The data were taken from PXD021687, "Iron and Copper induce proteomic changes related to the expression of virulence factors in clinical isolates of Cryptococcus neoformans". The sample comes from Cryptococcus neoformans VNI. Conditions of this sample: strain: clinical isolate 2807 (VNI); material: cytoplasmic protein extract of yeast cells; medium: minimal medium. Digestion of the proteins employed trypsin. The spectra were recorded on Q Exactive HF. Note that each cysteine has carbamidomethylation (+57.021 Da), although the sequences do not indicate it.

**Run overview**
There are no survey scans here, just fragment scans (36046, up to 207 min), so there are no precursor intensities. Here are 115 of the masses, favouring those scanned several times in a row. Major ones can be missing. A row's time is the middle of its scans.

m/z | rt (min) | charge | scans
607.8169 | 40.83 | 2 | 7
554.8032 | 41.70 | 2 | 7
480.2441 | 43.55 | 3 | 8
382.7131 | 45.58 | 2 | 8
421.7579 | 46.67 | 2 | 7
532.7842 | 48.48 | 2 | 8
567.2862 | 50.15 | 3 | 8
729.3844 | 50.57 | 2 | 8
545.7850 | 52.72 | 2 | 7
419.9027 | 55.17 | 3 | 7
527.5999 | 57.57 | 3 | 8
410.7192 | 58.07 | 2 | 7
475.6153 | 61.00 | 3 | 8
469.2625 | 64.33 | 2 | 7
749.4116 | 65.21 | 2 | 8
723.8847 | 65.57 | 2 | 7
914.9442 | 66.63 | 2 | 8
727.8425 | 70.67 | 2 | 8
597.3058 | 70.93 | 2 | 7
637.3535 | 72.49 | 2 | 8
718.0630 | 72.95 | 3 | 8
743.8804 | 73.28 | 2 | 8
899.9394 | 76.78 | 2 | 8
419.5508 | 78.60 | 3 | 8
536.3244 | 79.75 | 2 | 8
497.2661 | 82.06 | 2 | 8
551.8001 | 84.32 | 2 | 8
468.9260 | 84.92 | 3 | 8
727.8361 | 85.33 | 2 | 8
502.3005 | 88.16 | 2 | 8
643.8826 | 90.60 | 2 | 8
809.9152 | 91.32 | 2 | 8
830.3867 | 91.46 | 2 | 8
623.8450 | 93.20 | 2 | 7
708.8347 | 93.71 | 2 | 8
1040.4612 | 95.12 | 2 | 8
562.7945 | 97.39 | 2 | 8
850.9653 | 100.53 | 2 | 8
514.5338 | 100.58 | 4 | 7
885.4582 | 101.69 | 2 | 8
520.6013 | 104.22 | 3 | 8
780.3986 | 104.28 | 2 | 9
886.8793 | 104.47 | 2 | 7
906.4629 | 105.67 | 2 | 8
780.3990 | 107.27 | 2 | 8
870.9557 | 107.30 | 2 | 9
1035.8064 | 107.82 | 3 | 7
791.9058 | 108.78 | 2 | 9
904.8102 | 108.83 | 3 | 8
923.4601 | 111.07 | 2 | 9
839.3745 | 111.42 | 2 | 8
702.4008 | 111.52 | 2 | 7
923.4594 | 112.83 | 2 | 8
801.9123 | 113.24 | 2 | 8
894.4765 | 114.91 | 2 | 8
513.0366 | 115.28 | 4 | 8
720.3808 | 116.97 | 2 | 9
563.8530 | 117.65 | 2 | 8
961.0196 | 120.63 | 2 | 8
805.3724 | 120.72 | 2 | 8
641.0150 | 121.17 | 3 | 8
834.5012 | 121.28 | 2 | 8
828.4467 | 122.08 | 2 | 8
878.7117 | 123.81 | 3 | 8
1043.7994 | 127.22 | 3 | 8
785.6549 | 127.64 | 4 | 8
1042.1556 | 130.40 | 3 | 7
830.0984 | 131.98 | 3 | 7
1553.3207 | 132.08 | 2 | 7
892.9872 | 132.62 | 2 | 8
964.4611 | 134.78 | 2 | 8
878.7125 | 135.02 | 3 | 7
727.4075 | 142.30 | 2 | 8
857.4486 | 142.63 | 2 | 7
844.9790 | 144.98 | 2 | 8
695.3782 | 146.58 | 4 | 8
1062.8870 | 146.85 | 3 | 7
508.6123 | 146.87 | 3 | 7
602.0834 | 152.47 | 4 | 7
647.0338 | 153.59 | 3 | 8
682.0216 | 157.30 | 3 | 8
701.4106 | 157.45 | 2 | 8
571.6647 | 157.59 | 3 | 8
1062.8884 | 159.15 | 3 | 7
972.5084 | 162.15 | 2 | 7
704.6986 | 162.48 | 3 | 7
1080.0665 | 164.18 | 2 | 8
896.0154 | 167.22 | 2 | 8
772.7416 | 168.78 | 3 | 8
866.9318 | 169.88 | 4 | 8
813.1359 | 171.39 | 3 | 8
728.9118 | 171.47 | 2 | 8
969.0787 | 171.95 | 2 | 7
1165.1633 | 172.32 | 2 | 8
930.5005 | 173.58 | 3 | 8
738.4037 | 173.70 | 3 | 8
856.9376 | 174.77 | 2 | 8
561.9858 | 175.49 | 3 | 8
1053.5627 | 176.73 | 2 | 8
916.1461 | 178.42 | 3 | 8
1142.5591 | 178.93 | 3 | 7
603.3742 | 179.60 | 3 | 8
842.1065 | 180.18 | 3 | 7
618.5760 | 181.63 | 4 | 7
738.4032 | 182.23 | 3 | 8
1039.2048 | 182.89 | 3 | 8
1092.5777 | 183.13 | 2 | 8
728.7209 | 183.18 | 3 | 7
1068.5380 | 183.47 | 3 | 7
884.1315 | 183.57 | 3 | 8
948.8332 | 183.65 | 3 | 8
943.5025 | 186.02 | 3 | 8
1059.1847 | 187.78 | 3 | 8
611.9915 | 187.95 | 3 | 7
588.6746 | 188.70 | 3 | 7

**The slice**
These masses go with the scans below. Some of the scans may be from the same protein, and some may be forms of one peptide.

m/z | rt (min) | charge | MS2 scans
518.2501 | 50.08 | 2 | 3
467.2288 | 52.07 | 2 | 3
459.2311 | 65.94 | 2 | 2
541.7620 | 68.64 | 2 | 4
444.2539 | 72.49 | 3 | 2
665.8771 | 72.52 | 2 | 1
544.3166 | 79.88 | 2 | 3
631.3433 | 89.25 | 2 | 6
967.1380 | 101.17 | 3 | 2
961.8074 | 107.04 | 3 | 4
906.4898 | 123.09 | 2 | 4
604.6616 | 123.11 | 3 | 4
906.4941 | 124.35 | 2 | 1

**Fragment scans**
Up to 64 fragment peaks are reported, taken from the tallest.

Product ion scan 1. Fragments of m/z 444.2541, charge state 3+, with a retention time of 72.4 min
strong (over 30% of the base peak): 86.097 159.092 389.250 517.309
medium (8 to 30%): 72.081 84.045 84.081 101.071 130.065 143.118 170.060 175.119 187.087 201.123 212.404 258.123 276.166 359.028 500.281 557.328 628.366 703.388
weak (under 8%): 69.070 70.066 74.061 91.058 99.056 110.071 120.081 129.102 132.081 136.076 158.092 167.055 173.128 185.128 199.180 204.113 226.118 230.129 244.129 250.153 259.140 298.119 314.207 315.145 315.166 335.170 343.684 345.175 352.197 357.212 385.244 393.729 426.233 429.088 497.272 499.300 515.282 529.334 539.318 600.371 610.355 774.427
Peptide: DKTVIAWQLTR (99%)
Peak identities: [(72.081, "V immonium"), (74.061, "T immonium"), (84.045, "Q-NH3 immonium"), (84.081, "K-NH3 immonium"), (86.097, "L/I immonium"), (101.071, "Q immonium"), (158.092, "y1-NH3"), (159.092, "W immonium"), (173.128, "TV-CO internal"), (175.119, "y1"), (185.128, "IA internal"), (201.123, "TV internal"), (226.118, "b2-H2O"), (230.129, "AW-CO internal"), (244.129, "b2"), (250.153, "y4-H2O++"), (258.123, "AW internal"), (259.140, "y2-NH3"), (276.166, "y2"), (314.207, "TVI internal"), (315.145, "WQ internal"), (343.684, "y5-NH3++"), (345.175, "b3"), (352.197, "y5++"), (385.244, "TVIA internal"), (389.250, "y3"), (426.233, "b4-H2O"), (499.300, "y4-H2O"), (500.281, "y4-NH3"), (517.309, "y4"), (529.334, "a5"), (539.318, "b5-H2O"), (557.328, "b5"), (600.371, "a6"), (610.355, "b6-H2O"), (628.366, "b6"), (703.388, "y5"), (774.427, "y6")]

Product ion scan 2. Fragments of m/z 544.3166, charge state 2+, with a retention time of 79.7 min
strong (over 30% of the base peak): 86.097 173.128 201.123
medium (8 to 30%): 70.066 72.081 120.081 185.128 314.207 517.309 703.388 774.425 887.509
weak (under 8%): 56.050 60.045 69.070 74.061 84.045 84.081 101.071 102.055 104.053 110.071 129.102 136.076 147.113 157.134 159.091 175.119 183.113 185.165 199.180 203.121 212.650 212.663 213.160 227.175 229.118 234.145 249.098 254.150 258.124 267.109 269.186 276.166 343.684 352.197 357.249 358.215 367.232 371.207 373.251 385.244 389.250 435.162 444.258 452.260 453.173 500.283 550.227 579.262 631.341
Compared with scan 1, the neutral mass is about 243.12 Da lighter. Shared peaks include scan 1's y1, y2, y3, y4, y5, y5++ and y6. Moved by the same mass: scan 1's b5 to 314.207 (b3 here), b6 to 385.244 (b4 here).
Peptide: TVIAWQLTR (99%)
Peak identities: [(72.081, "V immonium"), (74.061, "a1"), (84.045, "Q-NH3 immonium"), (86.097, "L/I immonium"), (101.071, "Q immonium"), (157.134, "IA-CO internal"), (159.091, "W immonium"), (173.128, "a2"), (175.119, "y1"), (183.113, "b2-H2O"), (185.128, "IA internal"), (185.165, "VI-CO internal"), (201.123, "b2"), (213.160, "VI internal"), (258.124, "AW internal"), (276.166, "y2"), (314.207, "b3"), (343.684, "y5-NH3++"), (352.197, "y5++"), (357.249, "a4"), (367.232, "b4-H2O"), (371.207, "IAW internal"), (385.244, "b4"), (389.250, "y3"), (444.258, "y7++"), (500.283, "y4-NH3"), (517.309, "y4"), (703.388, "y5"), (774.425, "y6"), (887.509, "y7")]

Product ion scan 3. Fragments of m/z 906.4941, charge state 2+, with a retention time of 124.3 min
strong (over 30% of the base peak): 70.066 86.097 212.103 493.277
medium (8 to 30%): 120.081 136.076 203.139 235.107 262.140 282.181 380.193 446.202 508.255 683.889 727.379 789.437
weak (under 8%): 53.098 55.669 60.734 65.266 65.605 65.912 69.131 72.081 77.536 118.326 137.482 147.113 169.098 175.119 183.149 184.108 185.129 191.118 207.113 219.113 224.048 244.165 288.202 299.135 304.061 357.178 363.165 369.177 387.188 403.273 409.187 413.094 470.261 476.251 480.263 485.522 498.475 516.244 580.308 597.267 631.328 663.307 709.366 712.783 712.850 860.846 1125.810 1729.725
Peptide: FSPNPALPVIISAGWDK (90%)
Peak identities: [(70.066, "P immonium"), (72.081, "V immonium"), (86.097, "L/I immonium"), (120.081, "F immonium"), (147.113, "y1"), (207.113, "a2"), (235.107, "b2"), (262.140, "y2"), (282.181, "PAL internal"), (299.135, "SPN internal"), (380.193, "PNPA internal"), (446.202, "b4"), (493.277, "PNPAL internal"), (597.267, "b6-NH3"), (663.307, "y6"), (683.889, "y13++"), (709.366, "b7-H2O"), (727.379, "b7"), (789.437, "y15++")]

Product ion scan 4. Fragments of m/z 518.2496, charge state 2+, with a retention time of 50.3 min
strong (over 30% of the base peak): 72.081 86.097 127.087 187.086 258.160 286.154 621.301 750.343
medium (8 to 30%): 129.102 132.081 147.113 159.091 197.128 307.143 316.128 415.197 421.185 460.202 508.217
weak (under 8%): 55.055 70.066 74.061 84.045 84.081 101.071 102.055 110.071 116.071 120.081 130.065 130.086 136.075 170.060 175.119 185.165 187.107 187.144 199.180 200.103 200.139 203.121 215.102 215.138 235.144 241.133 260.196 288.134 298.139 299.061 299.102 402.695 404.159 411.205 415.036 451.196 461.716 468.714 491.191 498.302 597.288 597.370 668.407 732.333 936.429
Peptide: VWELSNCK (99%)
Peak identities: [(72.081, "V immonium"), (84.045, "E-H2O immonium"), (84.081, "K-NH3 immonium"), (86.097, "L/I immonium"), (102.055, "E immonium"), (129.102, "y1-H2O"), (130.086, "y1-NH3"), (147.113, "y1"), (159.091, "W immonium"), (258.160, "a2"), (286.154, "b2"), (288.134, "WE-CO internal"), (307.143, "y2"), (316.128, "WE internal"), (404.159, "y3-NH3"), (415.197, "b3"), (421.185, "y3"), (460.202, "y7-NH3++"), (468.714, "y7++"), (491.191, "y4-NH3"), (508.217, "y4"), (621.301, "y5"), (732.333, "y6-H2O"), (750.343, "y6"), (936.429, "y7")]

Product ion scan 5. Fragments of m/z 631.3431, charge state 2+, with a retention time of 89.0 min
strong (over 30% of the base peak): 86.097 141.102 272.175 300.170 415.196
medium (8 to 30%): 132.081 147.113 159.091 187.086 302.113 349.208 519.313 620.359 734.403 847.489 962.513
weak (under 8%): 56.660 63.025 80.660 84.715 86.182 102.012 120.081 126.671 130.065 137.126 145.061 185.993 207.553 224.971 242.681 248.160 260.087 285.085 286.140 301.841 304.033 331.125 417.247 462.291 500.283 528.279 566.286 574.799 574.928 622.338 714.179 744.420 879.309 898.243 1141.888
Peptide: LWDLNTGLTTK (99%)
Peak identities: [(86.097, "L/I immonium"), (147.113, "y1"), (159.091, "W immonium"), (248.160, "y2"), (272.175, "a2"), (300.170, "b2"), (302.113, "WD internal"), (349.208, "y3"), (415.196, "b3"), (462.291, "y4"), (500.283, "a4"), (519.313, "y5"), (528.279, "b4"), (566.286, "y10-NH3++"), (574.799, "y10++"), (620.359, "y6"), (622.338, "parent-H2O++"), (734.403, "y7"), (847.489, "y8"), (962.513, "y9")]

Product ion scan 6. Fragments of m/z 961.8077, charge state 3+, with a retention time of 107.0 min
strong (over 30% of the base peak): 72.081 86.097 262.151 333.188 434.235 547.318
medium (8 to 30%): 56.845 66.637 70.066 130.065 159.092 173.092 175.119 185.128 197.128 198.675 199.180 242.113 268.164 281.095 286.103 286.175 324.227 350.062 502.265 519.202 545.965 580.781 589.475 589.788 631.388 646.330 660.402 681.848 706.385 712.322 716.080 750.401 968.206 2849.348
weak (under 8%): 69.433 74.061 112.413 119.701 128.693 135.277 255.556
Peptide: GNLAGHNGWVTAIATSSENPDMILTASR (90%)
Peak identities: [(70.066, "P immonium"), (72.081, "V immonium"), (74.061, "T immonium"), (86.097, "L/I immonium"), (159.092, "W immonium"), (173.092, "TA internal"), (175.119, "y1"), (185.128, "LA internal"), (262.151, "y2"), (268.164, "TAI-H2O internal"), (286.175, "TAI internal"), (333.188, "y3"), (434.235, "y4"), (502.265, "y9++"), (547.318, "y5"), (580.781, "b12-H2O++"), (589.788, "b12++"), (646.330, "b13++"), (660.402, "y6"), (681.848, "b14++")]

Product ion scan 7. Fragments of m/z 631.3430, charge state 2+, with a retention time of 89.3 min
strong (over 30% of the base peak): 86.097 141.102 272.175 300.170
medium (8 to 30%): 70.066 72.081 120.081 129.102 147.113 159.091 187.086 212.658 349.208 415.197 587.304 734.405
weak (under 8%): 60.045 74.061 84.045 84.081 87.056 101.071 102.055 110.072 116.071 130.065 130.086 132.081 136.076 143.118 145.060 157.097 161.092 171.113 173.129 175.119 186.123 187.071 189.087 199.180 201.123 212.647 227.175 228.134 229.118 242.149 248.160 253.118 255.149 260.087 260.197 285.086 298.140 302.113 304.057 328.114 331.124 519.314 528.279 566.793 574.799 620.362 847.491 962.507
Same precursor as scan 5 and at about the same time. Recurring here: scan 5's y2, y3, y5, y6, y7, y8, y9 and y10++.
Peptide: LWDLNTGLTTK (99%)
Peak identities: [(74.061, "T immonium"), (84.081, "K-NH3 immonium"), (86.097, "L/I immonium"), (87.056, "N immonium"), (129.102, "y1-H2O"), (130.086, "y1-NH3"), (143.118, "GL-CO internal"), (147.113, "y1"), (159.091, "W immonium"), (171.113, "GL internal"), (201.123, "DL-CO internal"), (228.134, "LN internal"), (229.118, "DL internal"), (248.160, "y2"), (272.175, "a2"), (300.170, "b2"), (302.113, "WD internal"), (349.208, "y3"), (415.197, "b3"), (519.314, "y5"), (528.279, "b4"), (574.799, "y10++"), (620.362, "y6"), (734.405, "y7"), (847.491, "y8"), (962.507, "y9")]

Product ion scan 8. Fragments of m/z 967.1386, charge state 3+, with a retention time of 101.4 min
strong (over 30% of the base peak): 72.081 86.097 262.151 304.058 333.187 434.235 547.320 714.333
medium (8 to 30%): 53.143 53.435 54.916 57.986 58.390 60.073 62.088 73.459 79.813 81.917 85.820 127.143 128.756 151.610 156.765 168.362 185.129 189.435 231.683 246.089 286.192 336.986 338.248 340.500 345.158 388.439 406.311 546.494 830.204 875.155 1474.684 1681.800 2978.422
Relative to scan 6, this peptide measures about 15.99 Da heavier. Shared peaks include scan 6's y2, y3, y4 and y5.
Peptide: GNLAGHNGWVTAIATSSENPDM[+15.9949]ILTASR (60%)
Peak identities: [(72.081, "V immonium"), (86.097, "L/I immonium"), (262.151, "y2"), (333.187, "y3"), (434.235, "y4"), (547.320, "y5")]

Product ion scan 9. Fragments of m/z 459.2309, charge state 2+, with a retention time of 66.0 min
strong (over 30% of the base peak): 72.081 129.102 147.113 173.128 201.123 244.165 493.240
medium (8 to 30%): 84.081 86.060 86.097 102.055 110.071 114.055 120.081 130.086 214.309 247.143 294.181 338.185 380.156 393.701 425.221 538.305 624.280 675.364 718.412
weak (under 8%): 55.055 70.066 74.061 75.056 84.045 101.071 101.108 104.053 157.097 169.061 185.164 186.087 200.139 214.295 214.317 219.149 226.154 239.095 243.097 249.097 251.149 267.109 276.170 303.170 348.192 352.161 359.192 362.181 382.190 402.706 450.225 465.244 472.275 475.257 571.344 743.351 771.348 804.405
Peptide: [+42.0106]-AEHLMFK (99%)
Peak identities: [(84.045, "E-H2O immonium"), (84.081, "K-NH3 immonium"), (86.060, "a1"), (86.097, "L/I immonium"), (101.108, "K immonium"), (102.055, "E immonium"), (104.053, "M immonium"), (110.071, "H immonium"), (114.055, "b1"), (120.081, "F immonium"), (129.102, "y1-H2O"), (130.086, "y1-NH3"), (147.113, "y1"), (243.097, "b2"), (249.097, "EH-H2O internal"), (251.149, "HL internal"), (267.109, "EH internal"), (276.170, "y2-H2O"), (294.181, "y2"), (338.185, "y5++"), (352.161, "a3"), (380.156, "b3"), (382.190, "HLM internal"), (393.701, "y6-H2O++"), (402.706, "y6++"), (425.221, "y3"), (450.225, "parent-H2O++"), (465.244, "a4"), (493.240, "b4"), (538.305, "y4"), (624.280, "b5"), (675.364, "y5"), (743.351, "a6"), (771.348, "b6"), (804.405, "y6")]
Probably co-isolated: TVFVIDPK, charge 2, m/z 459.77; its peaks: b2 201.123, y2 244.165, b3 348.192, y3 359.192, y4 472.275, y5 571.344, y6 718.412

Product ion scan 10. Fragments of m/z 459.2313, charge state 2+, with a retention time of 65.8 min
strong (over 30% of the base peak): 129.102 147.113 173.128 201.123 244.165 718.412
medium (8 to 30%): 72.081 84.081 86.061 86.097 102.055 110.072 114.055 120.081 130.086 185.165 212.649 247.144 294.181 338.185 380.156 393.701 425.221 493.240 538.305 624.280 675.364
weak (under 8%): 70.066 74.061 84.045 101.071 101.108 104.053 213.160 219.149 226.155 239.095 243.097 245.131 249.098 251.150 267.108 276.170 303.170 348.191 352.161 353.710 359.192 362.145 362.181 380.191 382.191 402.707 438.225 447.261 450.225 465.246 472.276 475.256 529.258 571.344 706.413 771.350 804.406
Same precursor as scan 9 and at about the same time. Recurring here: that scan's y1, y2, y3, y4, y5, y5++, y6 and y6++.
Peptide: [+42.0106]-AEHLMFK (99%)
Peak identities: [(84.045, "E-H2O immonium"), (84.081, "K-NH3 immonium"), (86.061, "a1"), (86.097, "L/I immonium"), (101.108, "K immonium"), (102.055, "E immonium"), (104.053, "M immonium"), (110.072, "H immonium"), (114.055, "b1"), (120.081, "F immonium"), (129.102, "y1-H2O"), (130.086, "y1-NH3"), (147.113, "y1"), (243.097, "b2"), (245.131, "LM internal"), (249.098, "EH-H2O internal"), (251.150, "HL internal"), (267.108, "EH internal"), (276.170, "y2-H2O"), (294.181, "y2"), (338.185, "y5++"), (352.161, "a3"), (362.145, "b3-H2O"), (362.181, "EHL-H2O internal"), (380.156, "b3"), (380.191, "EHL internal"), (382.191, "HLM internal"), (393.701, "y6-H2O++"), (402.707, "y6++"), (425.221, "y3"), (450.225, "parent-H2O++"), (465.246, "a4"), (493.240, "b4"), (529.258, "HLMF internal"), (538.305, "y4"), (624.280, "b5"), (675.364, "y5"), (771.350, "b6"), (804.406, "y6")]
Probably co-isolated: TVFVIDPK, charge 2, m/z 459.77; its peaks: b2 201.123, y2 244.165, b3 348.191, y3 359.192, b4 447.261, y4 472.276, y5 571.344, y6 718.412

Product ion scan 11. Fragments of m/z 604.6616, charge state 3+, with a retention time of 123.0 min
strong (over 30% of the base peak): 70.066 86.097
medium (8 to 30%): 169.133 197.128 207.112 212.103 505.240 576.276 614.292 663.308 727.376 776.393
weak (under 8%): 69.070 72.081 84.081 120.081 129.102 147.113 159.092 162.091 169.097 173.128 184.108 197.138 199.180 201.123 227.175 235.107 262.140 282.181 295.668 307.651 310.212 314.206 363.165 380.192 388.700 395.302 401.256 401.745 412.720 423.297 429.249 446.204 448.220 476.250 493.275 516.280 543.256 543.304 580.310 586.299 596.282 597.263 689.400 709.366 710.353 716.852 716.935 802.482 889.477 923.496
The same neutral mass as scan 3, in a different charge state. Shared peaks include that scan's b2, b4, b7, y1, y2 and y6.
Peptide: FSPNPALPVIISAGWDK (99%)
Peak identities: [(70.066, "P immonium"), (72.081, "V immonium"), (84.081, "K-NH3 immonium"), (86.097, "L/I immonium"), (120.081, "F immonium"), (129.102, "y1-H2O"), (147.113, "y1"), (159.092, "W immonium"), (169.097, "PA internal"), (169.133, "PV-CO internal"), (173.128, "IS-CO internal"), (184.108, "PN-CO internal"), (197.128, "PV internal"), (199.180, "II-CO internal"), (201.123, "IS internal"), (207.112, "a2"), (212.103, "PN internal"), (227.175, "II internal"), (235.107, "b2"), (262.140, "y2"), (282.181, "PAL internal"), (310.212, "LPV internal"), (314.206, "IIS internal"), (380.192, "PNPA internal"), (388.700, "y7++"), (423.297, "LPVI internal"), (446.204, "b4"), (448.220, "y3"), (493.275, "PNPAL internal"), (505.240, "y4"), (543.256, "b5"), (543.304, "y10++"), (576.276, "y5"), (586.299, "a6"), (596.282, "b6-H2O"), (597.263, "b6-NH3"), (614.292, "b6"), (663.308, "y6"), (709.366, "b7-H2O"), (710.353, "b7-NH3"), (727.376, "b7"), (776.393, "y7"), (889.477, "y8"), (923.496, "b9")]

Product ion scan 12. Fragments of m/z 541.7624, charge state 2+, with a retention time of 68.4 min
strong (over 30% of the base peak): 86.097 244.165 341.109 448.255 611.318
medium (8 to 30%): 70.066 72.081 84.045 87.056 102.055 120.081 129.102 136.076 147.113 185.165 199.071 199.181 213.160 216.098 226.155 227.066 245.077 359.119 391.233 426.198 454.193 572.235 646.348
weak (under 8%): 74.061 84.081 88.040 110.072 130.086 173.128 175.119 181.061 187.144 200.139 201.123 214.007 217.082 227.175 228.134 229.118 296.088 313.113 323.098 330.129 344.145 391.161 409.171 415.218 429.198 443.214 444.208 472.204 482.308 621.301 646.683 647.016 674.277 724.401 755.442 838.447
Peptide: EDNLYGFPK (99%)
Peak identities: [(70.066, "P immonium"), (84.045, "E-H2O immonium"), (84.081, "K-NH3 immonium"), (86.097, "L/I immonium"), (87.056, "N immonium"), (88.040, "D immonium"), (102.055, "a1"), (120.081, "F immonium"), (129.102, "y1-H2O"), (130.086, "y1-NH3"), (136.076, "Y immonium"), (147.113, "y1"), (200.139, "NL-CO internal"), (217.082, "a2"), (226.155, "y2-H2O"), (227.066, "b2-H2O"), (228.134, "NL internal"), (244.165, "y2"), (245.077, "b2"), (341.109, "b3-H2O"), (359.119, "b3"), (391.233, "y3"), (444.208, "a4"), (448.255, "y4"), (454.193, "b4-H2O"), (472.204, "b4"), (611.318, "y5"), (674.277, "b6-H2O"), (724.401, "y6"), (838.447, "y7")]

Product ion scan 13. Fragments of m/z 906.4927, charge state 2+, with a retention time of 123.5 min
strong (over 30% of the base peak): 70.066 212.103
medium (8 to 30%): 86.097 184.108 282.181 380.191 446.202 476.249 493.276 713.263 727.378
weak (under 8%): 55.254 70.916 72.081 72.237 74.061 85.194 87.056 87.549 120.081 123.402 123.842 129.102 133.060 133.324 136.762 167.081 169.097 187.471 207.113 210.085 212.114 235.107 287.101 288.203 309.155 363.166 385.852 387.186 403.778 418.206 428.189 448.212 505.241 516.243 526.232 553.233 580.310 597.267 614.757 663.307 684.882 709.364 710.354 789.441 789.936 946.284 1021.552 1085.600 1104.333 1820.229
The same precursor as scan 3. The peaks in common include that scan's b2, b4, b7, y6 and y15++.
Peptide: FSPNPALPVIISAGWDK (90%)
Peak identities: [(70.066, "P immonium"), (72.081, "V immonium"), (86.097, "L/I immonium"), (87.056, "N immonium"), (120.081, "F immonium"), (129.102, "y1-H2O"), (207.113, "a2"), (235.107, "b2"), (282.181, "PAL internal"), (309.155, "PNP internal"), (380.191, "PNPA internal"), (418.206, "a4"), (428.189, "b4-H2O"), (446.202, "b4"), (448.212, "y3"), (493.276, "PNPAL internal"), (505.241, "y4"), (526.232, "b5-NH3"), (597.267, "b6-NH3"), (663.307, "y6"), (709.364, "b7-H2O"), (710.354, "b7-NH3"), (727.378, "b7"), (789.441, "y15++"), (789.936, "y15++ M+1"), (1085.600, "y10")]

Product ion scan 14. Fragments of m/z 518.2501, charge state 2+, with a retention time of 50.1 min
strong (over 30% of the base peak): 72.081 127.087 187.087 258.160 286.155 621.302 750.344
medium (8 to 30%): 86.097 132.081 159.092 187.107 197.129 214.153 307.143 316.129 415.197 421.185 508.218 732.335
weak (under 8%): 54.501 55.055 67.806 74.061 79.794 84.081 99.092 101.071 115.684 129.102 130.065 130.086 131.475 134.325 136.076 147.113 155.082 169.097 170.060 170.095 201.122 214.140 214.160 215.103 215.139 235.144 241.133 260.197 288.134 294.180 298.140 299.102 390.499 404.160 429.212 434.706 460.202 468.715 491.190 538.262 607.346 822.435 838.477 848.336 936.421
The same precursor as scan 4 and at about the same time. Shared peaks include that scan's y1, y2, y3, y4, y5, y6, y7 and y7++.
Peptide: VWELSNCK (99%)
Peak identities: [(72.081, "V immonium"), (84.081, "K-NH3 immonium"), (86.097, "L/I immonium"), (129.102, "y1-H2O"), (130.086, "y1-NH3"), (147.113, "y1"), (159.092, "W immonium"), (201.122, "LS internal"), (258.160, "a2"), (286.155, "b2"), (288.134, "WE-CO internal"), (307.143, "y2"), (316.129, "WE internal"), (404.160, "y3-NH3"), (415.197, "b3"), (421.185, "y3"), (429.212, "WEL internal"), (460.202, "y7-NH3++"), (468.715, "y7++"), (491.190, "y4-NH3"), (508.218, "y4"), (621.302, "y5"), (732.335, "y6-H2O"), (750.344, "y6"), (936.421, "y7")]

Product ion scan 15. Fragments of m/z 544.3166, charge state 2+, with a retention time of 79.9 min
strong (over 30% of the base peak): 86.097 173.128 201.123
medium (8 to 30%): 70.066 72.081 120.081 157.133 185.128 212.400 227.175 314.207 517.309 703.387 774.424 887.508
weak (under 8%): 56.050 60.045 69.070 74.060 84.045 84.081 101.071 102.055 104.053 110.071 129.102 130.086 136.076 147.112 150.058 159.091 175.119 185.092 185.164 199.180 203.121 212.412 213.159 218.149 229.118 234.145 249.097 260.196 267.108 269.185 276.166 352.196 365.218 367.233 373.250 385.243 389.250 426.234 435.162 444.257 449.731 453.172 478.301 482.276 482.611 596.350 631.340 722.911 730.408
Same precursor as scan 2 and at about the same time. The peaks in common include scan 2's y2, y3, y4, y5, y5++, y6, y7 and y7++.
Peptide: TVIAWQLTR (99%)
Peak identities: [(72.081, "V immonium"), (74.060, "a1"), (84.045, "Q-NH3 immonium"), (86.097, "L/I immonium"), (101.071, "Q immonium"), (157.133, "IA-CO internal"), (159.091, "W immonium"), (173.128, "a2"), (175.119, "y1"), (185.128, "IA internal"), (185.164, "VI-CO internal"), (201.123, "b2"), (213.159, "VI internal"), (276.166, "y2"), (314.207, "b3"), (352.196, "y5++"), (367.233, "b4-H2O"), (385.243, "b4"), (389.250, "y3"), (444.257, "y7++"), (517.309, "y4"), (703.387, "y5"), (774.424, "y6"), (887.508, "y7")]

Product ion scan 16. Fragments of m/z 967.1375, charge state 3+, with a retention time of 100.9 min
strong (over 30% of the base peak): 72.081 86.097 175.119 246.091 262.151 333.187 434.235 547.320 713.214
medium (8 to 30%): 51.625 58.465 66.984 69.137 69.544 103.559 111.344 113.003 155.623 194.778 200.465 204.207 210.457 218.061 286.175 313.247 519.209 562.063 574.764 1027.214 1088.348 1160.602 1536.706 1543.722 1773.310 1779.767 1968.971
Relative to scan 6, the neutral mass is about 15.99 Da heavier. The peaks in common include scan 6's y1, y2, y3, y4 and y5.
Peptide: GNLAGHNGWVTAIATSSENPDM[+15.9949]ILTASR (60%)
Peak identities: [(72.081, "V immonium"), (86.097, "L/I immonium"), (175.119, "y1"), (262.151, "y2"), (286.175, "TAI internal"), (333.187, "y3"), (434.235, "y4"), (547.320, "y5")]

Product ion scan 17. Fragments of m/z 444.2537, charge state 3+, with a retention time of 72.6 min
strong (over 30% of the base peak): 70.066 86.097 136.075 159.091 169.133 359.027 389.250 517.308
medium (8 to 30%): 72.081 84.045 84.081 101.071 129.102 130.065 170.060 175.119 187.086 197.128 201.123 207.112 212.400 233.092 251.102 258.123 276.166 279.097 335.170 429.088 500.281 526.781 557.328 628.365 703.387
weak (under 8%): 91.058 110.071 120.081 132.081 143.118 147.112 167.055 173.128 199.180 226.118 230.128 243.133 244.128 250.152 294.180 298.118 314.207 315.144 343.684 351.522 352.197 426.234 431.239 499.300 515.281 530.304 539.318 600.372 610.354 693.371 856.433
Same precursor as scan 1 and at about the same time. Recurring here: scan 1's b5, b6, y1, y2, y3, y4, y5 and y5++.
Peptide: DKTVIAWQLTR (99%)
Peak identities: [(72.081, "V immonium"), (84.045, "Q-NH3 immonium"), (84.081, "K-NH3 immonium"), (86.097, "L/I immonium"), (101.071, "Q immonium"), (159.091, "W immonium"), (173.128, "TV-CO internal"), (175.119, "y1"), (201.123, "TV internal"), (226.118, "b2-H2O"), (230.128, "AW-CO internal"), (244.128, "b2"), (250.152, "y4-H2O++"), (258.123, "AW internal"), (276.166, "y2"), (314.207, "TVI internal"), (315.144, "WQ internal"), (343.684, "y5-NH3++"), (352.197, "y5++"), (389.250, "y3"), (426.234, "b4-H2O"), (499.300, "y4-H2O"), (500.281, "y4-NH3"), (517.308, "y4"), (539.318, "b5-H2O"), (557.328, "b5"), (600.372, "a6"), (610.354, "b6-H2O"), (628.365, "b6"), (703.387, "y5")]
Probably co-isolated: YDPVYYVHFK, charge 3, m/z 444.22; its peaks: y1 147.112, b2 279.097, y2 294.180, y3 431.239, y4 530.304, y5 693.371, y6 856.433

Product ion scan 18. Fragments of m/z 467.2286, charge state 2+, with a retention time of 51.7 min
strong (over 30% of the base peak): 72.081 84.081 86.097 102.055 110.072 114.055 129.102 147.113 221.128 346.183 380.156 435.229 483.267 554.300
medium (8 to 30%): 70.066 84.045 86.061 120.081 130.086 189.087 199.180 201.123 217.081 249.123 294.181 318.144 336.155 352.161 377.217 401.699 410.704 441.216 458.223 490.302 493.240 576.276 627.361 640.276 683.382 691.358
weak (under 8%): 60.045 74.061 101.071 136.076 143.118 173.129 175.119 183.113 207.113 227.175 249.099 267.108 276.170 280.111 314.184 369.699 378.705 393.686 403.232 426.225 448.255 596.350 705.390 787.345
Relative to scan 10, the neutral mass is about 15.99 Da heavier. Shared peaks include scan 10's b1, b3, b4, y1 and y2. Shifted by that mass: that scan's b5 to 640.276, b6 to 787.345, y3 to 441.216, y4 to 554.300, y5 to 691.358.
Peptide: [+42.0106]-AEHLM[+15.9949]FK (99%)
Peak identities: [(84.045, "E-H2O immonium"), (84.081, "K-NH3 immonium"), (86.061, "a1"), (86.097, "L/I immonium"), (102.055, "E immonium"), (110.072, "H immonium"), (114.055, "b1"), (120.081, "F immonium"), (129.102, "y1-H2O"), (130.086, "y1-NH3"), (147.113, "y1"), (249.099, "EH-H2O internal"), (267.108, "EH internal"), (276.170, "y2-H2O"), (294.181, "y2"), (314.184, "y5-CH4SO++"), (346.183, "y5++"), (352.161, "a3"), (377.217, "y3-CH4SO"), (378.705, "y6-CH4SO++"), (380.156, "b3"), (401.699, "y6-H2O++"), (410.704, "y6++"), (435.229, "parent-CH4SO++"), (441.216, "y3"), (458.223, "parent-H2O++"), (490.302, "y4-CH4SO"), (493.240, "b4"), (554.300, "y4"), (576.276, "b5-CH4SO"), (627.361, "y5-CH4SO"), (640.276, "b5"), (691.358, "y5"), (787.345, "b6")]

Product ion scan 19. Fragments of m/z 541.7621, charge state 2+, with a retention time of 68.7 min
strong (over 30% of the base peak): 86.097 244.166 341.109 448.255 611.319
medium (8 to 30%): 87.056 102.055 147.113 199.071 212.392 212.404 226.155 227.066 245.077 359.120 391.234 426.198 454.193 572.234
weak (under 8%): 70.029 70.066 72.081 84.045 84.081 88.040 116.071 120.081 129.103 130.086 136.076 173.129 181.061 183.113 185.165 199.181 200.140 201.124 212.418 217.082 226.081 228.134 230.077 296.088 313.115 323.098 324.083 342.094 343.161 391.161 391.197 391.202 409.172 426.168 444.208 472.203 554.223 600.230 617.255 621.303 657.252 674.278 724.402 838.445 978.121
Same precursor as scan 12 and at about the same time. Shared peaks include that scan's b4, y1, y2, y3, y4, y5, y6 and y7.
Peptide: EDNLYGFPK (99%)
Peak identities: [(70.066, "P immonium"), (84.045, "E-H2O immonium"), (84.081, "K-NH3 immonium"), (86.097, "L/I immonium"), (87.056, "N immonium"), (88.040, "D immonium"), (102.055, "a1"), (120.081, "F immonium"), (129.103, "y1-H2O"), (130.086, "y1-NH3"), (136.076, "Y immonium"), (147.113, "y1"), (200.140, "NL-CO internal"), (217.082, "a2"), (226.155, "y2-H2O"), (227.066, "b2-H2O"), (228.134, "NL internal"), (230.077, "DN internal"), (244.166, "y2"), (245.077, "b2"), (341.109, "b3-H2O"), (342.094, "b3-NH3"), (343.161, "DNL internal"), (359.120, "b3"), (391.197, "NLY internal"), (391.234, "y3"), (444.208, "a4"), (448.255, "y4"), (454.193, "b4-H2O"), (472.203, "b4"), (611.319, "y5"), (617.255, "b5-H2O"), (674.278, "b6-H2O"), (724.402, "y6"), (838.445, "y7")]

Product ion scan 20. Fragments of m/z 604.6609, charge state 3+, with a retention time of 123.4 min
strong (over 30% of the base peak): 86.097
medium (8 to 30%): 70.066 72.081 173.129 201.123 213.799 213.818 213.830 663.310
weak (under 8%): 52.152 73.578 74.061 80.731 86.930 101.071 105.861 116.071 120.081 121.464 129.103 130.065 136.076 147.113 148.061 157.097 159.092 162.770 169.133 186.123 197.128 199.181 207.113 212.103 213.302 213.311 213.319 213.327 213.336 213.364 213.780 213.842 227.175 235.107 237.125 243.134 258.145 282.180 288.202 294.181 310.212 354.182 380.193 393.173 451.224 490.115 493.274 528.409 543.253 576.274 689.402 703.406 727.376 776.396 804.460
The same precursor as scan 11 and at about the same time. Recurring here: scan 11's b2, b5, b7, y1, y5, y6 and y7.
Peptide: FSPNPALPVIISAGWDK (90%)
Peak identities: [(70.066, "P immonium"), (72.081, "V immonium"), (74.061, "y1++"), (86.097, "L/I immonium"), (120.081, "F immonium"), (129.103, "y1-H2O"), (147.113, "y1"), (159.092, "W immonium"), (169.133, "PV-CO internal"), (173.129, "IS-CO internal"), (197.128, "PV internal"), (199.181, "II-CO internal"), (201.123, "IS internal"), (207.113, "a2"), (212.103, "PN internal"), (227.175, "II internal"), (235.107, "b2"), (282.180, "PAL internal"), (310.212, "LPV internal"), (380.193, "y7-NH3++"), (493.274, "PNPAL internal"), (543.253, "b5"), (576.274, "y5"), (663.310, "y6"), (727.376, "b7"), (776.396, "y7")]

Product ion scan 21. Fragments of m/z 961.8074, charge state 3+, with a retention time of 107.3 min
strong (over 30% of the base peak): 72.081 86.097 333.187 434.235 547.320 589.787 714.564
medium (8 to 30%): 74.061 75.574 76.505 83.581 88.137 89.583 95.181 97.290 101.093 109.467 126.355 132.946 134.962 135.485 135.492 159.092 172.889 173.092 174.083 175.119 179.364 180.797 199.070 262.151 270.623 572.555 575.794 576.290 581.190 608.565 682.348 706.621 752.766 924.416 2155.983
Same precursor as scan 6 and at about the same time. The peaks in common include that scan's b12++, y1, y2, y3, y4 and y5.
Peptide: GNLAGHNGWVTAIATSSENPDMILTASR (60%)
Peak identities: [(72.081, "V immonium"), (74.061, "T immonium"), (86.097, "L/I immonium"), (159.092, "W immonium"), (175.119, "y1"), (262.151, "y2"), (333.187, "y3"), (434.235, "y4"), (547.320, "y5"), (589.787, "b12++")]

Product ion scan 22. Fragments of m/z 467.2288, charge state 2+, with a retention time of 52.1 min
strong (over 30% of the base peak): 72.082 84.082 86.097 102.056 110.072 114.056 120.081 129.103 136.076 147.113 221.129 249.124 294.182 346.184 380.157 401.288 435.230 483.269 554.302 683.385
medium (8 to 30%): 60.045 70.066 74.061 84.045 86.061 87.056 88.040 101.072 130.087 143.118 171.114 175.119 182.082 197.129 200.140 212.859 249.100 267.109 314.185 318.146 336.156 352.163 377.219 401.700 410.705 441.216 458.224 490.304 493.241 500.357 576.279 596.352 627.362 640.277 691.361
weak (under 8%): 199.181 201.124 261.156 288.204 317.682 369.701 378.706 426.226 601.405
Same precursor as scan 18 and at about the same time. The peaks in common include that scan's b5, y1, y2, y3, y4, y5, y5++ and y6++.
Peptide: [+42.0106]-AEHLM[+15.9949]FK (99%)
Peak identities: [(84.045, "E-H2O immonium"), (84.082, "K-NH3 immonium"), (86.061, "a1"), (86.097, "L/I immonium"), (102.056, "E immonium"), (110.072, "H immonium"), (114.056, "b1"), (120.081, "F immonium"), (129.103, "y1-H2O"), (130.087, "y1-NH3"), (147.113, "y1"), (294.182, "y2"), (314.185, "y5-CH4SO++"), (346.184, "y5++"), (352.163, "a3"), (377.219, "y3-CH4SO"), (378.706, "y6-CH4SO++"), (380.157, "b3"), (401.700, "y6-H2O++"), (410.705, "y6++"), (435.230, "parent-CH4SO++"), (441.216, "y3"), (458.224, "parent-H2O++"), (490.304, "y4-CH4SO"), (493.241, "b4"), (554.302, "y4"), (576.279, "b5-CH4SO"), (627.362, "y5-CH4SO"), (640.277, "b5"), (691.361, "y5")]

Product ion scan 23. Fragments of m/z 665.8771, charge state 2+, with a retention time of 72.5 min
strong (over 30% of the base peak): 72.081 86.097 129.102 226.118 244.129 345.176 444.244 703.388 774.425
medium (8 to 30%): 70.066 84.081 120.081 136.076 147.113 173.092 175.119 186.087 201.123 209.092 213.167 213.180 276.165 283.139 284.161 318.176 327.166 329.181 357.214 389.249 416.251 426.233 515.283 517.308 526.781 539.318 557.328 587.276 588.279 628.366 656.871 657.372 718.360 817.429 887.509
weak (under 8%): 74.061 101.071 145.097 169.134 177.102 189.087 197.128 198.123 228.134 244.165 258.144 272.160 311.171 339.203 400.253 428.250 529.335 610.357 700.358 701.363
Same neutral mass as scan 17, in a different charge state and at about the same time. Shared peaks include that scan's b2, b5, b6, y1, y2, y3, y4 and y5.
Peptide: DKTVIAWQLTR (99%)
Peak identities: [(72.081, "V immonium"), (74.061, "T immonium"), (84.081, "K-NH3 immonium"), (86.097, "L/I immonium"), (101.071, "Q immonium"), (175.119, "y1"), (201.123, "TV internal"), (226.118, "b2-H2O"), (244.129, "b2"), (276.165, "y2"), (327.166, "b3-H2O"), (345.176, "b3"), (389.249, "y3"), (416.251, "a4"), (426.233, "b4-H2O"), (444.244, "b4"), (517.308, "y4"), (529.335, "a5"), (539.318, "b5-H2O"), (557.328, "b5"), (610.357, "b6-H2O"), (628.366, "b6"), (656.871, "parent-H2O++"), (657.372, "parent-H2O++ M+1"), (703.388, "y5"), (774.425, "y6"), (887.509, "y7")]

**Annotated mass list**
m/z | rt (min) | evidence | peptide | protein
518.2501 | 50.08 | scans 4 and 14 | VWELSNCK | Guanine nucleotide-binding protein subunit beta-like protein (J9W3X8)
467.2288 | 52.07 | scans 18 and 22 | [+42.0106]-AEHLM[+15.9949]FK | Guanine nucleotide-binding protein subunit beta-like protein (J9W3X8)
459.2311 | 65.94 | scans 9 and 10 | [+42.0106]-AEHLMFK | Guanine nucleotide-binding protein subunit beta-like protein (J9W3X8)
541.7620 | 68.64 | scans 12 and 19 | EDNLYGFPK | Guanine nucleotide-binding protein subunit beta-like protein (J9W3X8)
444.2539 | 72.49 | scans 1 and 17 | DKTVIAWQLTR | Guanine nucleotide-binding protein subunit beta-like protein (J9W3X8)
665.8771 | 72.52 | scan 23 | DKTVIAWQLTR | Guanine nucleotide-binding protein subunit beta-like protein (J9W3X8)
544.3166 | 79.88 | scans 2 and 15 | TVIAWQLTR | Guanine nucleotide-binding protein subunit beta-like protein (J9W3X8)
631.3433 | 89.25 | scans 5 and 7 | LWDLNTGLTTK | Guanine nucleotide-binding protein subunit beta-like protein (J9W3X8)
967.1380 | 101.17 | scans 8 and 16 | GNLAGHNGWVTAIATSSENPDM[+15.9949]ILTASR (uncertain) | Guanine nucleotide-binding protein subunit beta-like protein (J9W3X8), if the peptide is right
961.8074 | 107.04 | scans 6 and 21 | GNLAGHNGWVTAIATSSENPDMILTASR | Guanine nucleotide-binding protein subunit beta-like protein (J9W3X8)
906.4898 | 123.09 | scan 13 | FSPNPALPVIISAGWDK | Guanine nucleotide-binding protein subunit beta-like protein (J9W3X8)
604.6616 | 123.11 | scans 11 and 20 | FSPNPALPVIISAGWDK | Guanine nucleotide-binding protein subunit beta-like protein (J9W3X8)
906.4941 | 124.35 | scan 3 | FSPNPALPVIISAGWDK | Guanine nucleotide-binding protein subunit beta-like protein (J9W3X8)

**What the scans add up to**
- Scans 1, 2, 3, 4, 5, 6, 7, 9, 10, 11, 12, 13, 14, 15, 17, 18, 19, 20, 22 and 23: 8 peptides of Guanine nucleotide-binding protein subunit beta-like protein (CNAG_05465, J9W3X8). These scans cover residues 2-56, 89-99, 156-172 and 176-183 of its 314 residues. Scans 8, 16 and 21 may belong here too.